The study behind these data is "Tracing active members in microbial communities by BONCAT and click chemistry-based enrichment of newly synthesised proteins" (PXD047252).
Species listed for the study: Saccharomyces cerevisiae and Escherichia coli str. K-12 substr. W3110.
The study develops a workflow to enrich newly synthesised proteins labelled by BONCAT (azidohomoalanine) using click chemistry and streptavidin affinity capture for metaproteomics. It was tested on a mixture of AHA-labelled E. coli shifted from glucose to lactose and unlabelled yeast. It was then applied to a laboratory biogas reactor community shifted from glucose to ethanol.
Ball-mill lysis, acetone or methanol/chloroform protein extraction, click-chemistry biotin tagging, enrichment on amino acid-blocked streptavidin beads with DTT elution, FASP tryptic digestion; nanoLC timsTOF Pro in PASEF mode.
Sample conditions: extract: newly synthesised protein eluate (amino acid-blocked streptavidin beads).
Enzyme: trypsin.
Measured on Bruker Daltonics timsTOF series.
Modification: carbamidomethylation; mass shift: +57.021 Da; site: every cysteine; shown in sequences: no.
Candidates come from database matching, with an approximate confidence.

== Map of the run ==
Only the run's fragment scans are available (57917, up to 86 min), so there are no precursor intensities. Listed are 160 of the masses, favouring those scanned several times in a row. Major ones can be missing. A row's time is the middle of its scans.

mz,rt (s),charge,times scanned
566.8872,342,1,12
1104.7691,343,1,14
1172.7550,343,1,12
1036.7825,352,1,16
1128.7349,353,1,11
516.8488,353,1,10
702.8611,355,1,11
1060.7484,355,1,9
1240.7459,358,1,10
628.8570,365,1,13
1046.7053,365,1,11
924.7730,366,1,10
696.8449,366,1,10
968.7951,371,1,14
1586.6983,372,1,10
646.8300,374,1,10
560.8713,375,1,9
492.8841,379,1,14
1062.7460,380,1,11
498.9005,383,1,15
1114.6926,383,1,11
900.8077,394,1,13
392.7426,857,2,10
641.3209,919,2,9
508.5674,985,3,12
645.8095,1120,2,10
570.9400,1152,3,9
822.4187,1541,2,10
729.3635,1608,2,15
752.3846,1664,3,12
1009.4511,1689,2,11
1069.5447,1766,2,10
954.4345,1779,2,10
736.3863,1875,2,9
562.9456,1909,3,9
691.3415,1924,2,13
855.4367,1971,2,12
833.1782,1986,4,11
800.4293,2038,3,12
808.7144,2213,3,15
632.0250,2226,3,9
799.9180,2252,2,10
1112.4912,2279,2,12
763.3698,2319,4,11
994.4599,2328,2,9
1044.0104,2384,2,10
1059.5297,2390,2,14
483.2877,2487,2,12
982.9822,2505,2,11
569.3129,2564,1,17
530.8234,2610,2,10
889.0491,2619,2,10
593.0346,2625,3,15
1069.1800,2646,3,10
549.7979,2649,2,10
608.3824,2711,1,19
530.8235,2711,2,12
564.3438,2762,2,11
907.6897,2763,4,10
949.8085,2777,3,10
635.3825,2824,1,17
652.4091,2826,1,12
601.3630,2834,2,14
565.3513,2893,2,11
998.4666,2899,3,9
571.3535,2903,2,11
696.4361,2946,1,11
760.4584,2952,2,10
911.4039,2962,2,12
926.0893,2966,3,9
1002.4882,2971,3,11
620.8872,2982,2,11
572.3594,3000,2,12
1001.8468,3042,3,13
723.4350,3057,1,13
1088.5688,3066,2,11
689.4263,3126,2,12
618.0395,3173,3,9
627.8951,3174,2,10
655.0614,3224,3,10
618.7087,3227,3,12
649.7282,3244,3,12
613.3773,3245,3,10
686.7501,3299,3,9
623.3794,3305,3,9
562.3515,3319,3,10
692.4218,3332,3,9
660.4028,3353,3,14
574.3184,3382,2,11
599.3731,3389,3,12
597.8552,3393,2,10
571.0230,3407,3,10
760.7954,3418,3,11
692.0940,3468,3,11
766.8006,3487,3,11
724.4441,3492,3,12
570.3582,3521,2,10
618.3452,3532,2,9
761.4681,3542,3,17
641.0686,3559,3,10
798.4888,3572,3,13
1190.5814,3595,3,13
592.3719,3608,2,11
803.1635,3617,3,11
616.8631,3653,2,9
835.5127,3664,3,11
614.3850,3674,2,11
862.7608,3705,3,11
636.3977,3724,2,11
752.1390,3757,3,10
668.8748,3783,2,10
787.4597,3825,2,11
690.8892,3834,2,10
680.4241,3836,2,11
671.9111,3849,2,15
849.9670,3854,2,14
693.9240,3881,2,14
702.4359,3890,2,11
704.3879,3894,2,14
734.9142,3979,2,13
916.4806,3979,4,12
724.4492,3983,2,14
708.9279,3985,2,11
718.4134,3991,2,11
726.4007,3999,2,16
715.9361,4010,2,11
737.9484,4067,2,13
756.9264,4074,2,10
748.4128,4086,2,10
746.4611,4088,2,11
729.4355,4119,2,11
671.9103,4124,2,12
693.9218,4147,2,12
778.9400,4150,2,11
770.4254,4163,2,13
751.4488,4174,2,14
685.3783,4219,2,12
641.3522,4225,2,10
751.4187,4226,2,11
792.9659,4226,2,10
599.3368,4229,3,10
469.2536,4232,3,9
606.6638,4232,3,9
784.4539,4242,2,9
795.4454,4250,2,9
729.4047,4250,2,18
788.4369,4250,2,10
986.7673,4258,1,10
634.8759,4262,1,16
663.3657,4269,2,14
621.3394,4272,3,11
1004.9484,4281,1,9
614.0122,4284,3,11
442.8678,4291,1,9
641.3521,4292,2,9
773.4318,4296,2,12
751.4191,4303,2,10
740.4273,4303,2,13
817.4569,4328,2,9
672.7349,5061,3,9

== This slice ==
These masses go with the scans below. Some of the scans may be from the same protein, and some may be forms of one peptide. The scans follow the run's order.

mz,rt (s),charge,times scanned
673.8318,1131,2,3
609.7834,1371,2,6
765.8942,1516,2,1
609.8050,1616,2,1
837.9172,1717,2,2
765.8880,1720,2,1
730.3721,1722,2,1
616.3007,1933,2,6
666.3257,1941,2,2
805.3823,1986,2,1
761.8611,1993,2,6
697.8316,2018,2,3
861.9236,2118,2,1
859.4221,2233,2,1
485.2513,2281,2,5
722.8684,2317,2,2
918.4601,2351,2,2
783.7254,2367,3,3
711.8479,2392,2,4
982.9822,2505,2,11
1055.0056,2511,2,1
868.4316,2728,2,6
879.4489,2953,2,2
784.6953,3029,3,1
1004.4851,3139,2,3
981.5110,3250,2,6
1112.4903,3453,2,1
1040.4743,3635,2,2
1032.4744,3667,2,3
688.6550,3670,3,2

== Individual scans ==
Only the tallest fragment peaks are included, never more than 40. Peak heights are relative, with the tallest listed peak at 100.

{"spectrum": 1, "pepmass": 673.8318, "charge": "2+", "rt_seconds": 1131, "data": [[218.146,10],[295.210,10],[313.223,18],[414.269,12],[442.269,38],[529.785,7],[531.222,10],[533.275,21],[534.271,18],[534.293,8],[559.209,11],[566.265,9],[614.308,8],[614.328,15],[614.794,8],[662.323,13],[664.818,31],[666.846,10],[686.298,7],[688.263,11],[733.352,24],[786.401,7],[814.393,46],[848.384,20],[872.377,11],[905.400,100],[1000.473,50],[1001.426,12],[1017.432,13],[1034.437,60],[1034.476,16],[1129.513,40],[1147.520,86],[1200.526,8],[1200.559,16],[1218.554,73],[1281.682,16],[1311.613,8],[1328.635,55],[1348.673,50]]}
Potential peptides:
* KALEGDAEWEAK (0.99)
Explained peaks: y2 +AK 218.146, y4 +WE 533.275, y5 +E 662.323, y6 +A 733.352, y7 +D 848.384, y8 +G 905.400, y9 +E 1034.437, y10 +L 1147.520, y11 +A 1218.554, b3 +KAL 313.223, b4 +E 442.269, b6 +GD 614.308, b8 +AE 814.393, b9 +W 1000.473, b10 +E 1129.513, b11 +A 1200.559, y9-17 1017.432, b3-18 295.210, a4 414.269, a8 786.401, precursor-18^2 664.818

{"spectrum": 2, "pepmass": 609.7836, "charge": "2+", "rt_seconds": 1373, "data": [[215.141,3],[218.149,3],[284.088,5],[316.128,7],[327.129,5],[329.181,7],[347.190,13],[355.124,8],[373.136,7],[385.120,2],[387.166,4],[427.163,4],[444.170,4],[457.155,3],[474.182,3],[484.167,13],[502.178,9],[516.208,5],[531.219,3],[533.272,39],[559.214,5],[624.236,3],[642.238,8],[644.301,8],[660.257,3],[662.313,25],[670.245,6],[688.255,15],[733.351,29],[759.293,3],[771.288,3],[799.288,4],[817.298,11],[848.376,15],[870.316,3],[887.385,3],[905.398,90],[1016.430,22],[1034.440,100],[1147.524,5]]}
Relative to scan 1, this peptide measures about 128.10 Da lighter. Recurring here: that scan's y2, y4, y5, y6, y7, y8, y9 and y10.
Potential peptides:
* ALEGDAEWEAK (0.99)
Explained peaks: y2 +AK 218.149, y3 +E 347.190, y4 +W 533.272, y5 +E 662.313, y6 +A 733.351, y7 +D 848.376, y8 +G 905.398, y9 +E 1034.440, y10 +L 1147.524, y3-18 329.181, y5-18 644.301, y8-18 887.385, y9-18 1016.430, internal EW 316.128, internal EGDA 373.136, internal AEW 387.166, internal AEWE 516.208

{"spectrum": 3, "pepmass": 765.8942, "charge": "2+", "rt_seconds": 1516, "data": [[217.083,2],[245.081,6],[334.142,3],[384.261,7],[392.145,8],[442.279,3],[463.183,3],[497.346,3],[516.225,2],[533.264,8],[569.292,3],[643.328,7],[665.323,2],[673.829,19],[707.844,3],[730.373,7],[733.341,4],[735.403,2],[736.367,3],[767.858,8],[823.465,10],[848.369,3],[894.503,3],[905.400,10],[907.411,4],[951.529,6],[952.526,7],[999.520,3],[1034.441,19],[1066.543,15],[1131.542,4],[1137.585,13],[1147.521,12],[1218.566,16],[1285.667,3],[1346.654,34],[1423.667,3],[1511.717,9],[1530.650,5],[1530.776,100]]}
Against scan 1, this peptide measures about 184.12 Da heavier. Recurring here: that scan's y4, y6, y7, y8, y9, y10 and y11. Shifted by that mass: scan 1's b3 to 497.346 (b5 here).
Potential peptides:
* ALKALEGDAEWEAK (0.99)
Explained peaks: y4 533.264, y6 +AE 733.341, y7 +D 848.369, y8 +G 905.400, y9 +E 1034.441, y10 +L 1147.521, y11 +A 1218.566, y12 +K 1346.654, y12^2 673.829, y13^2 +L 730.373, b4 384.261, b5 +L 497.346, y12-17^2 665.323, precursor 1530.776

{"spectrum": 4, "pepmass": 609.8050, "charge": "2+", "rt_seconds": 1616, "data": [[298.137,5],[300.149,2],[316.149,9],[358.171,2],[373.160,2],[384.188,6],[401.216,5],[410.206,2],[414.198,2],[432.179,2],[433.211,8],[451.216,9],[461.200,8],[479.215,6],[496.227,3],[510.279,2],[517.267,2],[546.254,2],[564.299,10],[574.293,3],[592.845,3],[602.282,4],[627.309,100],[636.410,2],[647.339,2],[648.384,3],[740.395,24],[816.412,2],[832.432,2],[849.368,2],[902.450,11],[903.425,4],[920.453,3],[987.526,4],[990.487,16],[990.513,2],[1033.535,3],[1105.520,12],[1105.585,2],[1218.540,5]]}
Potential peptides:
* LDSYIPEPER (0.99)
Explained peaks: y3 +PER 401.216, y5 +PE 627.309, y6 +I 740.395, y8 +SY 990.487, y9 +D 1105.520, b3 +LDS 316.149, b4 +Y 479.215, y3-17 384.188, b3-18 298.137, b4-18 461.200, b5-18 574.293, a4 451.216

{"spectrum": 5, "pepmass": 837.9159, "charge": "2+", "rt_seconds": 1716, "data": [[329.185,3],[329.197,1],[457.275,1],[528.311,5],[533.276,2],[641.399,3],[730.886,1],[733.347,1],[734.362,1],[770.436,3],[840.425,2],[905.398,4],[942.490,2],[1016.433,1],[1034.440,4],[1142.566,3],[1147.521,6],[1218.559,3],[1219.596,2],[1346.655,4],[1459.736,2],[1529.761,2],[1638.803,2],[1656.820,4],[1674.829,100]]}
Against scan 3, this peptide measures about 144.04 Da heavier. The peaks in common include that scan's y4, y6, y8, y9, y10, y11 and y12. Moved by the same mass: scan 3's b4 to 528.311 (b6 here), b5 to 641.399 (b7 here).
Potential peptides:
* GSALKALEGDAEWEAK (0.99)
Explained peaks: y4 533.276, y6 +AE 733.347, y8 +GD 905.398, y9 +E 1034.440, y10 +L 1147.521, y11 +A 1218.559, y12 +K 1346.655, y13 +L 1459.736, b4 329.185, b5 +K 457.275, b6 +A 528.311, b7 +L 641.399, b8 +E 770.436, b10 +GD 942.490, b12 +AE 1142.566, y9-18 1016.433, precursor 1674.829

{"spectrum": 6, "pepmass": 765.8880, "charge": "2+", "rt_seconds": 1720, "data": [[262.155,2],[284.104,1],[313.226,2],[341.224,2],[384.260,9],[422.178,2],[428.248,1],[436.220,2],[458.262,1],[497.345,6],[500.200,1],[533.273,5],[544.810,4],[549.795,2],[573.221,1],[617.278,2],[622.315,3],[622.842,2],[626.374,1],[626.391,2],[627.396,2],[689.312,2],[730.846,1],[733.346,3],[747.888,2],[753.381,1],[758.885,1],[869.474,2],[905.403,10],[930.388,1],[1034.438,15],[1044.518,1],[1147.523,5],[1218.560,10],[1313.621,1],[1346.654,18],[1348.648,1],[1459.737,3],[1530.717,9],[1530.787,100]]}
The same precursor as scan 3, but 3 min later. Shared peaks include scan 3's b5, y4, y6, y8, y9, y10, y11 and y12.
Potential peptides:
* ALKALEGDAEWEAK (0.99)
Explained peaks: y4 533.273, y6 +AE 733.346, y8 +GD 905.403, y9 +E 1034.438, y10 +L 1147.523, y11 +A 1218.560, y12 +K 1346.654, y13 +L 1459.737, b3 +ALK 313.226, b4 +A 384.260, b5 +L 497.345, b6 +E 626.391, b9 +GDA 869.474, b12 +EWE 1313.621

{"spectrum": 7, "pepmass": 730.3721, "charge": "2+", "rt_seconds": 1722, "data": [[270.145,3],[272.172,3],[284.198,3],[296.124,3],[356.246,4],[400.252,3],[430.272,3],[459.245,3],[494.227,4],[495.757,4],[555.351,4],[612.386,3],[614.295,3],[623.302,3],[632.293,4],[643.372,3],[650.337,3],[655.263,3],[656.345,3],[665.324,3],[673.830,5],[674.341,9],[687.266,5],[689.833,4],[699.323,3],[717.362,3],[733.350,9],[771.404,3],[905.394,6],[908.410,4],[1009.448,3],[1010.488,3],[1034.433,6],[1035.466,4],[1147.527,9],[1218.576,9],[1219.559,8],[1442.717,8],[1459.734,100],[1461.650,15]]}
Against scan 6, this peptide measures about 71.03 Da lighter. The peaks in common include scan 6's y6, y8, y9, y10 and y11. Moved by the same mass: scan 6's b6 to 555.351 (b5 here).
Potential peptides:
* LKALEGDAEWEAK (0.99)
Explained peaks: y6 733.350, y8 +GD 905.394, y9 +E 1034.433, y10 +L 1147.527, y11 +A 1218.576, y12^2 +K 673.830, b5 555.351, y12-17^2 665.324, precursor 1459.734

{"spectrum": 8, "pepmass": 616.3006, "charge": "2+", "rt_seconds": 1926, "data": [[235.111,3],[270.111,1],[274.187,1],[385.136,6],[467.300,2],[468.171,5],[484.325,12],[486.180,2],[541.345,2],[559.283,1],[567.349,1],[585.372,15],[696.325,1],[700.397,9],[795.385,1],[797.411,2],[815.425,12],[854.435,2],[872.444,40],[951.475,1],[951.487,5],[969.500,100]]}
Potential peptides:
* DFPGDDTPIVR (0.99)
Explained peaks: y2 +VR 274.187, y4 +PI 484.325, y5 +T 585.372, y6 +D 700.397, y7 +D 815.425, y8 +G 872.444, y9 +P 969.500, y4-17 467.300, y7-18 797.411, y8-18 854.435, y9-18 951.487, internal PGD 270.111, internal PGDD 385.136, internal PGDDT 486.180

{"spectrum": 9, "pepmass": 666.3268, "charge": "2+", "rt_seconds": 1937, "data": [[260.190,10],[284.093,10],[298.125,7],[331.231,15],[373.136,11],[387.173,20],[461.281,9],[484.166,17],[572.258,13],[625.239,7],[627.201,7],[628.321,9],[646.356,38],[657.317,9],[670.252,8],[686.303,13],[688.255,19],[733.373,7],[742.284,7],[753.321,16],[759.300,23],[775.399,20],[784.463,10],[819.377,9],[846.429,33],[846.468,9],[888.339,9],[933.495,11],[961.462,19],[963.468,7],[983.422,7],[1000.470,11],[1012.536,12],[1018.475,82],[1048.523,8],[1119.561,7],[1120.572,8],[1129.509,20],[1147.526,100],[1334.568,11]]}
Against scan 2, this peptide measures about 113.09 Da heavier. Moved by the same mass: that scan's y2 to 331.231 (y3 here), y4 to 646.356 (y5 here), y5 to 775.399 (y6 here), y6 to 846.429 (y7 here), y7 to 961.462 (y8 here).
Potential peptides:
* ALEGDAEWEAKI (0.99)
Explained peaks: y3 +AKI 331.231, y5 +WE 646.356, y6 +E 775.399, y7 +A 846.429, y8 +D 961.462, y9 +G 1018.475, y10 +E 1147.526, b7 686.303, y9-18 1000.470, y10-18 1129.509, b9-18 983.422, precursor-18^2 657.317, internal EGDA 373.136

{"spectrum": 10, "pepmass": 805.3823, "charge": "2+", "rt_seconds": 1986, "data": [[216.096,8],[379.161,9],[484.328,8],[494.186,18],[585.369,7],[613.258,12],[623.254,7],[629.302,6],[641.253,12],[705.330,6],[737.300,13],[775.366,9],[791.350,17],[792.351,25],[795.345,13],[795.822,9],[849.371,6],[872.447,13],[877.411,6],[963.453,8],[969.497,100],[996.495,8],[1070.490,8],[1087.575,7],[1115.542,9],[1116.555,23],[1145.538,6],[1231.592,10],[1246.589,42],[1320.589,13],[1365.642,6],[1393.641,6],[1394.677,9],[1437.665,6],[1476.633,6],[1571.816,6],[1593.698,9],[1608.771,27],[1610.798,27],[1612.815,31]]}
Against scan 8, this peptide measures about 378.16 Da heavier. The peaks in common include scan 8's y4, y5, y8 and y9.
Potential peptides:
* SQYDFPGDDTPIVR (0.99)
Explained peaks: y4 484.328, y5 +T 585.369, y8 +GDD 872.447, y9 +P 969.497, y10 +F 1116.555, y11 +D 1231.592, y12 +Y 1394.677, b2 +SQ 216.096, b3 +Y 379.161, b4 +D 494.186, b5 +F 641.253, b5-18 623.254, a5 613.258

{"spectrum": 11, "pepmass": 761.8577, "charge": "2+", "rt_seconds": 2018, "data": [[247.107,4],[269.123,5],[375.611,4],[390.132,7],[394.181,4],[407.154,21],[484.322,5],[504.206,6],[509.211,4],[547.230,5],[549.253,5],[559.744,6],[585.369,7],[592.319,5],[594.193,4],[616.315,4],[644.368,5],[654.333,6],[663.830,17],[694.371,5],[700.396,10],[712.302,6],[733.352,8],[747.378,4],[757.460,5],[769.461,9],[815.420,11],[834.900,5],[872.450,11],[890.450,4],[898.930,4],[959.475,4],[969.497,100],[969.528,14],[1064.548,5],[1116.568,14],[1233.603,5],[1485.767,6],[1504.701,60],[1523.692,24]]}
Compared with scan 10, the neutral mass is about 87.05 Da lighter. Recurring here: scan 10's y4, y5, y8, y9 and y10.
Potential peptides:
* QYDFPGDDTPIVR (0.99)
Explained peaks: y4 484.322, y5 +T 585.369, y6 +D 700.396, y7 +D 815.420, y8 +G 872.450, y9 +P 969.497, y10 +F 1116.568, b3 +QYD 407.154, b3-17 390.132

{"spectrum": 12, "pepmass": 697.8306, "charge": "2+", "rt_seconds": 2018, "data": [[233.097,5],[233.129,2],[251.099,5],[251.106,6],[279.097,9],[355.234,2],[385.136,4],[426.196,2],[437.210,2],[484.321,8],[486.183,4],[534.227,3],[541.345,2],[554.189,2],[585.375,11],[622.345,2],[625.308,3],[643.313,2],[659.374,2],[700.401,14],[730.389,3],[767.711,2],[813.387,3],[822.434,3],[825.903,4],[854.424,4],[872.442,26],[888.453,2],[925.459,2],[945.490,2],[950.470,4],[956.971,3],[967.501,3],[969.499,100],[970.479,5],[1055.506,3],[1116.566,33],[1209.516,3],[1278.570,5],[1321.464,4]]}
Against scan 11, the neutral mass is about 128.05 Da lighter. The peaks in common include scan 11's y4, y5, y6, y8, y9 and y10. Shifted by that mass: that scan's b3 to 279.097 (b2 here).
Potential peptides:
* YDFPGDDTPIVR (0.99)
Explained peaks: y4 484.321, y5 +T 585.375, y6 +D 700.401, y8 +GD 872.442, y9 +P 969.499, y10 +F 1116.566, b2 +YD 279.097, y8-18 854.424, a2 251.106, internal PGDD 385.136, internal PGDDT 486.183

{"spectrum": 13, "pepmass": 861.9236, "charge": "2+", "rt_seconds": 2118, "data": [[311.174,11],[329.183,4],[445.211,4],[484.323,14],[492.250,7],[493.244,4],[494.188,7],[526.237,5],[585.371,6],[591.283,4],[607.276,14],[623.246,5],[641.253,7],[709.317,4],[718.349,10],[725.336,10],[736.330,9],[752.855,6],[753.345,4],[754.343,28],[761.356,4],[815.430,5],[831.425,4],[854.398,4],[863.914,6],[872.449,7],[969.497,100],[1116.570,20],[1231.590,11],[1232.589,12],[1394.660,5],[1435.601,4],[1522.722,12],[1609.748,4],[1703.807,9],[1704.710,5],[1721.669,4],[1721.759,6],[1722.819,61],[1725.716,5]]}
Against scan 10, the neutral mass is about 113.08 Da heavier. Recurring here: that scan's y4, y5, y8, y9, y10, y11 and y12. Shifted by that mass: that scan's b2 to 329.183 (b3 here), b3 to 492.250 (b4 here), b4 to 607.276 (b5 here), b5 to 754.343 (b6 here).
Potential peptides:
* LSQYDFPGDDTPIVR (0.99)
Explained peaks: y4 484.323, y5 +T 585.371, y7 +DD 815.430, y8 +G 872.449, y9 +P 969.497, y10 +F 1116.570, y11 +D 1231.590, y12 +Y 1394.660, y13 +Q 1522.722, y14 +S 1609.748, b3 +LSQ 329.183, b4 +Y 492.250, b5 +D 607.276, b6 +F 754.343, y13-18^2 752.855, y13-17^2 753.345, b3-18 311.174, b6-18 736.330, internal SQYD 494.188, y11+i 1232.589

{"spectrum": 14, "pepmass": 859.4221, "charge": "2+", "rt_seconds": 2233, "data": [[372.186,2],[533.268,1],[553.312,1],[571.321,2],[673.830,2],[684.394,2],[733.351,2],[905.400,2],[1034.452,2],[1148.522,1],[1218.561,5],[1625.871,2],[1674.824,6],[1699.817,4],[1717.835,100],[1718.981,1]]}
Potential peptides:
* (carb)-GSALKALEGDAEWEAK (0.35)
Explained peaks: y4 533.268, y6 +AE 733.351, y8 +GD 905.400, y9 +E 1034.452, y11 +AL 1218.561, y12^2 +K 673.830, b4 372.186, b6 +KA 571.321, b7 +L 684.394, b6-18 553.312, precursor 1717.835

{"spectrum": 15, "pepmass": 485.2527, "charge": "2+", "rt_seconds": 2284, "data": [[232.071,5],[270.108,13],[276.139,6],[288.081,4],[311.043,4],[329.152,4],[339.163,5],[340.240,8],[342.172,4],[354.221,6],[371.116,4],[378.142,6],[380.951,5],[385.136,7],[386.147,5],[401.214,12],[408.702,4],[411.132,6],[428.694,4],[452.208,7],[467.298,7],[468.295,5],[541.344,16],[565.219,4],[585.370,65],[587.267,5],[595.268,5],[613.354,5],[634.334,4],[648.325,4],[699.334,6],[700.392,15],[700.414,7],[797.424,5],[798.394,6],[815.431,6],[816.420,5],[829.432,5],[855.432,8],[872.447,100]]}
Relative to scan 8, the neutral mass is about 262.10 Da lighter. The peaks in common include that scan's y5, y6, y7 and y8.
Potential peptides:
* PGDDTPIVR (0.99)
Explained peaks: y5 585.370, y6 +D 700.392, y7 +D 815.431, y8 +G 872.447, b3 +PGD 270.108, b4 +D 385.136, y4-17 467.298, y7-18 797.424, y7-17 798.394, y8-17 855.432, b6-18 565.219, internal GDD 288.081

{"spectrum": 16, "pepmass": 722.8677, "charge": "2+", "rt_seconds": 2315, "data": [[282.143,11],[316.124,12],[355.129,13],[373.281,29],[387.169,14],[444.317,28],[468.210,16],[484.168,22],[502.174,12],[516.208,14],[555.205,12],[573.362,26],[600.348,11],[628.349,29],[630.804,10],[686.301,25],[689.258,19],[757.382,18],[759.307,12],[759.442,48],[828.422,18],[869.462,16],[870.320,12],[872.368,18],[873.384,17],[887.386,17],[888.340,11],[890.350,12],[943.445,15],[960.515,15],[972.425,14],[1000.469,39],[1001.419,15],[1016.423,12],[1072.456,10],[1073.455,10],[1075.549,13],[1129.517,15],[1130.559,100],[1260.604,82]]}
Relative to scan 9, this peptide measures about 113.08 Da heavier. The peaks in common include that scan's b7. Moved by the same mass: that scan's y3 to 444.317 (y4 here), y5 to 759.442 (y6 here), y10 to 1260.604 (y11 here).
Potential peptides:
* ALEGDAEWEAKIL (0.85)
Explained peaks: y3 +KIL 373.281, y4 +A 444.317, y5 +E 573.362, y6 +W 759.442, y11 1260.604, y11^2 630.804, b7 686.301, b8 +W 872.368, b9 +E 1001.419, b10 +A 1072.456, b5-18 468.210, internal AEWE 516.208, b10+i 1073.455

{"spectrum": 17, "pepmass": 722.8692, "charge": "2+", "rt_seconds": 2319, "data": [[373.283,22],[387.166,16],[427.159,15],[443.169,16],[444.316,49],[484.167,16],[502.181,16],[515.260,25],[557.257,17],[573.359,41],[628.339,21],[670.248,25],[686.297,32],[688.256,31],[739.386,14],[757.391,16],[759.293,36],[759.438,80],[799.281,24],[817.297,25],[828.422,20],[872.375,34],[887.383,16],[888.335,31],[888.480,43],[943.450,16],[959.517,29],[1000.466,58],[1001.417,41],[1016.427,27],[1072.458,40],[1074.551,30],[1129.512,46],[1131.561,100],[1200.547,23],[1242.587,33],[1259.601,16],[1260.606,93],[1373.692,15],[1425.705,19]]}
The same precursor as scan 16 and at about the same time. Shared peaks include that scan's b8, b9, b10, y3, y4, y5, y6 and y11.
Potential peptides:
* ALEGDAEWEAKIL (0.99)
Explained peaks: y3 +KIL 373.283, y4 +A 444.316, y5 +E 573.359, y6 +W 759.438, y7 +E 888.480, y8 +A 959.517, y9 +D 1074.551, y10 +G 1131.561, y11 +E 1260.606, y12 +L 1373.692, b6 557.257, b7 +E 686.297, b8 +W 872.375, b9 +E 1001.417, b10 +A 1072.458, b11 +K 1200.547, y11-18 1242.587, internal AEW 387.166, internal WEAK 515.260

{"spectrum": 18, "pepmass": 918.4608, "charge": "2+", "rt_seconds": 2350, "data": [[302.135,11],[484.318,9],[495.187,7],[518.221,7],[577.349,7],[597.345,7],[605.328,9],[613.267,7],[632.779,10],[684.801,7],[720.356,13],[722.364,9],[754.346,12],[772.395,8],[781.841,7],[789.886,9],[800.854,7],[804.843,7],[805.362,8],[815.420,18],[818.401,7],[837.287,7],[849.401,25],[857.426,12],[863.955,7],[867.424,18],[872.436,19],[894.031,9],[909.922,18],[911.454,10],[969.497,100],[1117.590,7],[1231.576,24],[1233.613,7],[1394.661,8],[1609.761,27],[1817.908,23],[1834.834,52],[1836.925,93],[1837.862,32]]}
Relative to scan 13, the neutral mass is about 113.07 Da heavier. Shared peaks include that scan's y4, y7, y8, y9, y11, y12 and y14. Shifted by that mass: scan 13's b4 to 605.328 (b5 here), b5 to 720.356 (b6 here), b6 to 867.424 (b7 here).
Potential peptides:
* LLSQYDFPGDDTPIVR (0.99)
Explained peaks: y4 484.318, y7 +DDT 815.420, y8 +G 872.436, y9 +P 969.497, y11 +DF 1231.576, y12 +Y 1394.661, y14 +SQ 1609.761, b5 605.328, b6 +D 720.356, b7 +F 867.424, b7-18 849.401

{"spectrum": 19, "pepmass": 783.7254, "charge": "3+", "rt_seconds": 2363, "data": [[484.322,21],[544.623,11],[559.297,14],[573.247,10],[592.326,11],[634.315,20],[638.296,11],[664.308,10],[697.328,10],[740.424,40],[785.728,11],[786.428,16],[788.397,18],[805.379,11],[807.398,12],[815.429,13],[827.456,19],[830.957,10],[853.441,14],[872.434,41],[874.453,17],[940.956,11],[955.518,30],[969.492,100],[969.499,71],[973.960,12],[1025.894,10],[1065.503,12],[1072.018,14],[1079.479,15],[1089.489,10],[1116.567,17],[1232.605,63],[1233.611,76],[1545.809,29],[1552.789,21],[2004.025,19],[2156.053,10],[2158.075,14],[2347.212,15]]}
Against scan 18, the neutral mass is about 513.25 Da heavier. The peaks in common include scan 18's y4, y7, y8 and y9. Shifted by that mass: that scan's b6 to 1233.611 (b10 here).
Potential peptides:
* EVRELLSQYDFPGDDTPIVR (0.90)
Explained peaks: y4 484.322, y7 +DDT 815.429, y8 +G 872.434, y9 +P 969.499, y10 +F 1116.567, y14^2 805.379, b6 740.424, b7 +S 827.456, b8 +Q 955.518, b10 +YD 1233.611

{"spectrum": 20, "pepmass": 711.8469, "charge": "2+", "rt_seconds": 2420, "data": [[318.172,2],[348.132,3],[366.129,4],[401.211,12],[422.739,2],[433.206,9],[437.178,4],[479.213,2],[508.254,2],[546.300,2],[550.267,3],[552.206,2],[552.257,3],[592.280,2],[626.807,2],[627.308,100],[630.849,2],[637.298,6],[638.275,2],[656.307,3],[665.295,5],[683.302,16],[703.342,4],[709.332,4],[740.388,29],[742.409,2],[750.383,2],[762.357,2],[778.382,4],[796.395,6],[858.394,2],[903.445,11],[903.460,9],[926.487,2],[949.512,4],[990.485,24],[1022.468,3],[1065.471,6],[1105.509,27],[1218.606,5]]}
Compared with scan 4, the neutral mass is about 204.08 Da heavier. Recurring here: scan 4's y3, y5, y6, y8 and y9. Moved by the same mass: that scan's b4 to 683.302 (b6 here).
Potential peptides:
* GFLDSYIPEPER (0.99)
Explained peaks: y3 +PER 401.211, y5 +PE 627.308, y6 +I 740.388, y7 +Y 903.460, y8 +S 990.485, y9 +D 1105.509, y10 +L 1218.606, b4 433.206, b6 +SY 683.302, b7 +I 796.395, b9 +PE 1022.468, b6-18 665.295, b7-18 778.382, precursor-17^2 703.342, internal DSY 366.129, internal LDSY 479.213

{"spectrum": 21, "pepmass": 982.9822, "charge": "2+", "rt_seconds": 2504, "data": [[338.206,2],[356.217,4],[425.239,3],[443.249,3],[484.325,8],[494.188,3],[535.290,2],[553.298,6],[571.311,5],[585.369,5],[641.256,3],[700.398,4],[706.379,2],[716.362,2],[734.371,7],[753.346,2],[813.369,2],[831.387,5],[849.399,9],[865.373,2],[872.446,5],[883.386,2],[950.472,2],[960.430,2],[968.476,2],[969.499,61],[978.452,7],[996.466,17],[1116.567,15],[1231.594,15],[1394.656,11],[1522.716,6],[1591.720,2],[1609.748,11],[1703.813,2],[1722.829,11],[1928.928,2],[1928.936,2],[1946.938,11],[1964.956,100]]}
Against scan 18, the neutral mass is about 129.04 Da heavier. Recurring here: that scan's y4, y8, y9, y11, y12 and y14. Shifted by that mass: scan 18's b5 to 734.371 (b6 here), b6 to 849.399 (b7 here), b7 to 996.466 (b8 here).
Potential peptides:
* ELLSQYDFPGDDTPIVR (0.99)
Explained peaks: y4 484.325, y5 +T 585.369, y6 +D 700.398, y8 +GD 872.446, y9 +P 969.499, y10 +F 1116.567, y11 +D 1231.594, y12 +Y 1394.656, y13 +Q 1522.716, y14 +S 1609.748, y15 +L 1722.829, b3 +ELL 356.217, b4 +S 443.249, b5 +Q 571.311, b6 +Y 734.371, b7 +D 849.399, b8 +F 996.466, y13-17^2 753.346, b3-18 338.206, b4-18 425.239, b5-18 553.298, b6-18 716.362, b7-18 831.387, b8-18 978.452, a6 706.379, a8 968.476, precursor 1964.956, internal SQYD 494.188

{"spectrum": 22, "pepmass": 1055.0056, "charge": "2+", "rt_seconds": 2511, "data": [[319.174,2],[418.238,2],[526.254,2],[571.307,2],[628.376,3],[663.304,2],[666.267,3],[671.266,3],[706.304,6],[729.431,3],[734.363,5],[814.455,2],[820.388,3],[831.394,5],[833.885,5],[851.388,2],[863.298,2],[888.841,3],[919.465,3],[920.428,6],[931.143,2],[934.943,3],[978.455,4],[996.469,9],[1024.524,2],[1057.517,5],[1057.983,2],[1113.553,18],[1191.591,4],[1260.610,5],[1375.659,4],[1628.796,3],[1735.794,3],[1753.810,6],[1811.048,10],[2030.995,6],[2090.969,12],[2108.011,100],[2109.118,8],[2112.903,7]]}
Against scan 21, this peptide measures about 144.05 Da heavier. The peaks in common include scan 21's b5, b6 and b8. Moved by the same mass: scan 21's y4 to 628.376 (y6 here), y5 to 729.431 (y7 here), y9 to 1113.553 (y11 here), y10 to 1260.610 (y12 here), y11 to 1375.659 (y13 here).
Potential peptides:
* ELLSQYDFPGDDTPIVRGS (0.99)
Explained peaks: y3 +RGS 319.174, y4 +V 418.238, y6 +PI 628.376, y7 +T 729.431, y11 1113.553, y12 +F 1260.610, y13 +D 1375.659, y15^2 +QY 833.885, y16 +S 1753.810, b5 571.307, b6 +Y 734.363, b8 +DF 996.469, y16-18 1735.794, b7-18 831.394, b8-18 978.455

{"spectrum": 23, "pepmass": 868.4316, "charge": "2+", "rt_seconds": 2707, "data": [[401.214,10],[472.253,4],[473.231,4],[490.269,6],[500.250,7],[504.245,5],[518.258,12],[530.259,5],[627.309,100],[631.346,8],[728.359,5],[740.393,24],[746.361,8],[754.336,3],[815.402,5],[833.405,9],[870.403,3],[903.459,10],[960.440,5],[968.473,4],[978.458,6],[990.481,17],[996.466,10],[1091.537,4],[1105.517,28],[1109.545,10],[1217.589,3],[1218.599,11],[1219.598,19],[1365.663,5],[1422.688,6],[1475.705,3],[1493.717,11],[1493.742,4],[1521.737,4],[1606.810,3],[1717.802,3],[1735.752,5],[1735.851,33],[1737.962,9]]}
Against scan 20, the neutral mass is about 313.17 Da heavier. The peaks in common include scan 20's y3, y5, y6, y7, y8, y9 and y10. Moved by the same mass: that scan's b4 to 746.361 (b7 here), b6 to 996.466 (b9 here), b7 to 1109.545 (b10 here).
Potential peptides:
* ELAGFLDSYIPEPER (0.99)
Explained peaks: y3 +PER 401.214, y4 +E 530.259, y5 +P 627.309, y6 +I 740.393, y7 +Y 903.459, y8 +S 990.481, y9 +D 1105.517, y10 +L 1218.599, y11 +F 1365.663, y12 +G 1422.688, y13 +A 1493.717, y14 +L 1606.810, b5 518.258, b6 +L 631.346, b7 +D 746.361, b8 +S 833.405, b9 +Y 996.466, b10 +I 1109.545, y13-18 1475.705, b5-18 500.250, b7-18 728.359, b8-18 815.402, b9-18 978.458, b10-18 1091.537, a5 490.269, a9 968.473, precursor 1735.851

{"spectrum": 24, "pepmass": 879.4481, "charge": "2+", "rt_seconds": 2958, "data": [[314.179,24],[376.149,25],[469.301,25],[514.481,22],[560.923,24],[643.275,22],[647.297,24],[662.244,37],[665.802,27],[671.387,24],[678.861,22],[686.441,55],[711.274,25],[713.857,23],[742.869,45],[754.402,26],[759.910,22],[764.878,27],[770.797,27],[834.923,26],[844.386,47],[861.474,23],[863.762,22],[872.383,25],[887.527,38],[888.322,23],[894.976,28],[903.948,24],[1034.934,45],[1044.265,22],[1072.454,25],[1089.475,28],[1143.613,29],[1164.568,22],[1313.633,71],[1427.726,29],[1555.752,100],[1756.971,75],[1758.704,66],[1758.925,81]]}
Compared with scan 17, the neutral mass is about 313.16 Da heavier. Shared peaks include scan 17's b8 and b10. Moved by the same mass: scan 17's y3 to 686.441 (y6 here).
Potential peptides:
* ALEGDAEWEAKILELA (0.75)
Explained peaks: y6 686.441, b8 872.383, b10 +EA 1072.454, b12 +KI 1313.633, b13^2 +L 713.857, b14 +E 1555.752, b15^2 +L 834.923, internal ILEL 469.301

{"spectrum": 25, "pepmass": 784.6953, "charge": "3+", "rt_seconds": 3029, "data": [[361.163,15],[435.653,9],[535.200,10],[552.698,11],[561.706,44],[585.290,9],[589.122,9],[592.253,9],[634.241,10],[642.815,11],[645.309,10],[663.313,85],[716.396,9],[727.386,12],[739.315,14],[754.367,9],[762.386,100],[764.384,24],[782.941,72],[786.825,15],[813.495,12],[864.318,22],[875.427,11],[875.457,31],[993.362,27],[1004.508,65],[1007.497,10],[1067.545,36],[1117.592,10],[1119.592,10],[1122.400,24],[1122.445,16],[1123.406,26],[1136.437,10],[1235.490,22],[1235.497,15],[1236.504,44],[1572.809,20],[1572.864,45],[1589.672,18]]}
Potential peptides:
* KCDMVDDEELLELVEMEVR (0.99)
Explained peaks: y5 663.313, y6 +V 762.386, y7 +L 875.457, y8 +E 1004.508, y9 +L 1117.592, b4 535.200, b7 +VDD 864.318, b8 +E 993.362, b9 +E 1122.400, b9^2 561.706, b10 +L 1235.490, b12^2 +LE 739.315, y5-18 645.309, b9-18^2 552.698, b9+i 1123.406

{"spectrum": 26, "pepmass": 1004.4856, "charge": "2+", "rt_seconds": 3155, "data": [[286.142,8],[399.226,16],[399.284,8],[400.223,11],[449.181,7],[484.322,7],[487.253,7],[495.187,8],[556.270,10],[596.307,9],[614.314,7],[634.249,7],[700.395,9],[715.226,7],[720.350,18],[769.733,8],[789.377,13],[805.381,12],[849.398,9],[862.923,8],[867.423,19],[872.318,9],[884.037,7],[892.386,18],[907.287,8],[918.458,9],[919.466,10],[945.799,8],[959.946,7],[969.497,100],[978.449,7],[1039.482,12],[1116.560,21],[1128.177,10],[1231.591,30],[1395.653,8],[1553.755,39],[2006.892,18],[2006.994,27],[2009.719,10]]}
Compared with scan 21, this peptide measures about 43.01 Da heavier. Recurring here: that scan's y4, y6, y9, y10 and y11. Shifted by that mass: scan 21's b3 to 399.226, b5 to 614.314, b8 to 1039.482.
Potential peptides:
* (carb)-ELLSQYDFPGDDTPIVR (0.90)
Explained peaks: y4 484.322, y6 +DT 700.395, y9 +PGD 969.497, y10 +F 1116.560, y11 +D 1231.591, y14^2 +SQY 805.381, y16^2 +LL 918.458, b2 +(carb)-EL 286.142, b3 +L 399.226, b5 +SQ 614.314, b8 +YDF 1039.482, b5-18 596.307

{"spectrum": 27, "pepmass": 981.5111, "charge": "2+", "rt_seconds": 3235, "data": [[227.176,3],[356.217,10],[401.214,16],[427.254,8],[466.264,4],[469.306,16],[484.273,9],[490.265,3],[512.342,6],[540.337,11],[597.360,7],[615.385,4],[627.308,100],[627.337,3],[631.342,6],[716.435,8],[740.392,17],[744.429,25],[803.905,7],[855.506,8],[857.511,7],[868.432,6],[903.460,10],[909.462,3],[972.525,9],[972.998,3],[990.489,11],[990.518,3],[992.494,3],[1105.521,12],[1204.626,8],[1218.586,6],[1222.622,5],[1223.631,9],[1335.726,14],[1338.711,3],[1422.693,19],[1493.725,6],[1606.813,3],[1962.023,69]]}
Compared with scan 23, the neutral mass is about 226.16 Da heavier. The peaks in common include that scan's y6, y7, y8, y9, y10, y12, y13 and y14. Moved by the same mass: scan 23's b5 to 744.429 (b7 here), b6 to 857.511 (b8 here), b7 to 972.525 (b9 here), b9 to 1222.622 (b11 here), b10 to 1335.726 (b12 here).
Potential peptides:
* ILELAGFLDSYIPEPER (0.99)
Explained peaks: y3 +PER 401.214, y5 +PE 627.308, y6 +I 740.392, y7 +Y 903.460, y8 +S 990.489, y9 +D 1105.521, y10 +L 1218.586, y12 +GF 1422.693, y13 +A 1493.725, y14 +L 1606.813, y14^2 803.905, y15^2 +E 868.432, b2 +IL 227.176, b3 +E 356.217, b4 +L 469.306, b5 +A 540.337, b6 +G 597.360, b7 +F 744.429, b8 +L 857.511, b9 +D 972.525, b11 +SY 1222.622, b12 +I 1335.726, b11-18 1204.626, a5 512.342, a7 716.435, precursor-17^2 972.998, precursor 1962.023, internal LELA 427.254

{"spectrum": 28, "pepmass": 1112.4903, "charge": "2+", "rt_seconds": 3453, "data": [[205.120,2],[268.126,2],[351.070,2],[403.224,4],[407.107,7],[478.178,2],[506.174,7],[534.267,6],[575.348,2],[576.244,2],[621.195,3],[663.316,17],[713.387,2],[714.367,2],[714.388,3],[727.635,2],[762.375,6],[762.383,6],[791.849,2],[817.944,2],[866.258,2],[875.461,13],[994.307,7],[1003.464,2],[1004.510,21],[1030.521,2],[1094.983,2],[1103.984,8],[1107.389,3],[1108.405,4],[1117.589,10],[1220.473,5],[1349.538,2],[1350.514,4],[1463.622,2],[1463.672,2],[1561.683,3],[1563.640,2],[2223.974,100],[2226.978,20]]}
Relative to scan 25, the neutral mass is about 128.10 Da lighter. The peaks in common include that scan's y5, y6, y7, y8 and y9. Moved by the same mass: scan 25's b4 to 407.107 (b3 here), b9 to 994.307 (b8 here), b10 to 1107.389 (b9 here).
Potential peptides:
* CDMVDDEELLELVEMEVR (0.99)
Explained peaks: y3 +EVR 403.224, y4 +M 534.267, y5 +E 663.316, y6 +V 762.383, y7 +L 875.461, y8 +E 1004.510, y9 +L 1117.589, b3 +CDM 407.107, b4 +V 506.174, b5 +D 621.195, b8 +DEE 994.307, b9 +L 1107.389, b10 +L 1220.473, b11 +E 1349.538, b13 +LV 1561.683, a4 478.178, precursor-17^2 1103.984, precursor 2223.974

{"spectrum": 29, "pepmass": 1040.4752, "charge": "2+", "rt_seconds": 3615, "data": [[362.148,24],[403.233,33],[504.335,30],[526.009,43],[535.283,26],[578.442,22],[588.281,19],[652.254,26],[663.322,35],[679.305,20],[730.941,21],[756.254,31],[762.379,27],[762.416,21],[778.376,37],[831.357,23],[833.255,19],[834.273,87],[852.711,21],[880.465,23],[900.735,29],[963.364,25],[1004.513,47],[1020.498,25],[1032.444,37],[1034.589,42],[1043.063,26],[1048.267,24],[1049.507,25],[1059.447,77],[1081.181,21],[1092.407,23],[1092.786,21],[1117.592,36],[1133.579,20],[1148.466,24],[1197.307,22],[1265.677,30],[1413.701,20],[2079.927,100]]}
Potential peptides:
* DMVDDEELLELVEM(ox)EVR (0.55)
* DM(ox)VDDEELLELVEMEVR (0.30)
These differ only in where the modification sits.
Explained peaks (best match): y3 +EVR 403.233, y5 +EM(ox) 679.305, y6 +V 778.376, y8 +EL 1020.498, y9 +L 1133.579, b7 834.273, precursor 2079.927

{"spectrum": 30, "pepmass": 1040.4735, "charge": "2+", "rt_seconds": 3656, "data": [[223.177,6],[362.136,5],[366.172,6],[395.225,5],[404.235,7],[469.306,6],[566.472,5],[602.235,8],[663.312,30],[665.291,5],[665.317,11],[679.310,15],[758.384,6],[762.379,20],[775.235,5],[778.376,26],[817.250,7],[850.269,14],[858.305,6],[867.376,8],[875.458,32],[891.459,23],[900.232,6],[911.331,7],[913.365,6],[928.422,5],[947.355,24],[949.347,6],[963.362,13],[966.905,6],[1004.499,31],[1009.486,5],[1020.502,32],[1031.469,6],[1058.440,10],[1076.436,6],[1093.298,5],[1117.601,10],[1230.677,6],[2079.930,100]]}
Relative to scan 28, this peptide measures about 144.03 Da lighter. The peaks in common include scan 28's y5, y6, y7, y8 and y9. Moved by the same mass: that scan's b4 to 362.136 (b3 here), b8 to 850.269 (b7 here), b9 to 963.362 (b8 here), b10 to 1076.436 (b9 here).
Potential peptides:
* DM(ox)VDDEELLELVEMEVR (0.90)
Explained peaks: y5 663.312, y6 +V 762.379, y7 +L 875.458, y8 +E 1004.499, y9 +L 1117.601, y10 +L 1230.677, b3 +DM(ox)V 362.136, b7 850.269, b8 +L 963.362, b9 +L 1076.436, b9-18 1058.440, precursor-18^2 1031.469, precursor 2079.930

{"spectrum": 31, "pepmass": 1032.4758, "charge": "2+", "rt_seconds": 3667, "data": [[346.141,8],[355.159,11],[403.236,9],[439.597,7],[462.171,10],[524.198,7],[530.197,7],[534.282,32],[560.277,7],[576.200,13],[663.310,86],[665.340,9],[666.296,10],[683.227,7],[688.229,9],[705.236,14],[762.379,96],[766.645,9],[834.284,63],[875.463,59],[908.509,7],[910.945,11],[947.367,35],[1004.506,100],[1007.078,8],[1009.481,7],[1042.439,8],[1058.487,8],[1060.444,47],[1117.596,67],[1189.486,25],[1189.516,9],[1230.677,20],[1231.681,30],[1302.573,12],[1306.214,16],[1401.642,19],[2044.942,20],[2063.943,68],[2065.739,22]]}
Compared with scan 30, this peptide measures about 16.00 Da lighter. Recurring here: scan 30's y5, y6, y7, y8, y9 and y10. Shifted by that mass: that scan's b3 to 346.141, b7 to 834.284, b8 to 947.367, b9 to 1060.444.
Potential peptides:
* DMVDDEELLELVEMEVR (0.99)
Explained peaks: y3 +EVR 403.236, y5 +EM 663.310, y6 +V 762.379, y7 +L 875.463, y8 +E 1004.506, y9 +L 1117.596, y10 +L 1230.677, b3 +DMV 346.141, b5 +DD 576.200, b6 +E 705.236, b7 +E 834.284, b8 +L 947.367, b9 +L 1060.444, b10 +E 1189.486, b11 +L 1302.573, b12 +V 1401.642, b9-18 1042.439, precursor 2063.943, y10+i 1231.681

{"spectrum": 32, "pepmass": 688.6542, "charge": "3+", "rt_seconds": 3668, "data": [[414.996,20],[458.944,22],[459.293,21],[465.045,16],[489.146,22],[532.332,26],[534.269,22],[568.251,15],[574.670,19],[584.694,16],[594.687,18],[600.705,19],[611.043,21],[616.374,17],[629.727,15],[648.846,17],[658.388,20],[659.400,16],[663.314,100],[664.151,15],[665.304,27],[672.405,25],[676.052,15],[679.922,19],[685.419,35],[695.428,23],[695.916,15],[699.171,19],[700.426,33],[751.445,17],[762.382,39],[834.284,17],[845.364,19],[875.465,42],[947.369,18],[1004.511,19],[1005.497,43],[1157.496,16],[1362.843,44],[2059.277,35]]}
Same neutral mass as scan 31, at another charge and at about the same time. Shared peaks include scan 31's b7, b8, y5, y6, y7 and y8.
Potential peptides:
* DMVDDEELLELVEMEVR (0.90)
Explained peaks: y4 534.269, y5 +E 663.314, y6 +V 762.382, y7 +L 875.465, y8 +E 1004.511, b7 834.284, b8 +L 947.369, internal DDEE 489.146

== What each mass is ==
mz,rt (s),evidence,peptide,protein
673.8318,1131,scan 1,KALEGDAEWEAK,tufA
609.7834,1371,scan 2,ALEGDAEWEAK,tufA
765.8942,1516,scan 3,ALKALEGDAEWEAK,tufA
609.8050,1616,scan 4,LDSYIPEPER,tufA
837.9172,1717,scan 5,GSALKALEGDAEWEAK,tufA
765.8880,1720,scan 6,ALKALEGDAEWEAK,tufA
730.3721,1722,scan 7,LKALEGDAEWEAK,tufA
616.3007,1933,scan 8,DFPGDDTPIVR,tufA
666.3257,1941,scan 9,ALEGDAEWEAKI,tufA
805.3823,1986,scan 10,SQYDFPGDDTPIVR,tufA
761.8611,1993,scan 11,QYDFPGDDTPIVR,tufA
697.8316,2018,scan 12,YDFPGDDTPIVR,tufA
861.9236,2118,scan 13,LSQYDFPGDDTPIVR,tufA
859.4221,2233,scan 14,(carb)-GSALKALEGDAEWEAK (only a guess),"tufA, if the peptide is right"
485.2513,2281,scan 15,PGDDTPIVR,tufA
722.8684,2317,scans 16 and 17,ALEGDAEWEAKIL,tufA
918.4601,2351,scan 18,LLSQYDFPGDDTPIVR,tufA
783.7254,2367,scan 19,EVRELLSQYDFPGDDTPIVR,tufA
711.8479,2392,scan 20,GFLDSYIPEPER,tufA
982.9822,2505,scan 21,ELLSQYDFPGDDTPIVR,tufA
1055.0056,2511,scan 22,ELLSQYDFPGDDTPIVRGS,tufA
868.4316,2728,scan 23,ELAGFLDSYIPEPER,tufA
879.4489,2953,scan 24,ALEGDAEWEAKILELA (uncertain),"tufA, if the peptide is right"
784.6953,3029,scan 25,KCDMVDDEELLELVEMEVR,tufA
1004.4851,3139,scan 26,(carb)-ELLSQYDFPGDDTPIVR,tufA
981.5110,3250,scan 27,ILELAGFLDSYIPEPER,tufA
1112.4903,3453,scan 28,CDMVDDEELLELVEMEVR,tufA
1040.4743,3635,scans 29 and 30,DM(ox)VDDEELLELVEMEVR,tufA
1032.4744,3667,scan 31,DMVDDEELLELVEMEVR,tufA
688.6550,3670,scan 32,DMVDDEELLELVEMEVR,tufA

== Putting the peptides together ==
- Scans 1, 2, 3, 4, 5, 6, 7, 8, 9, 10, 11, 12, 13, 15, 16, 17, 18, 19, 20, 21, 22, 23, 25, 26, 27, 28, 29, 30, 31 and 32: 24 peptides of Elongation factor Tu (tufA, P0A6N3). These scans cover residues 137-205 of its 394 residues. Scans 14 and 24 may belong here too.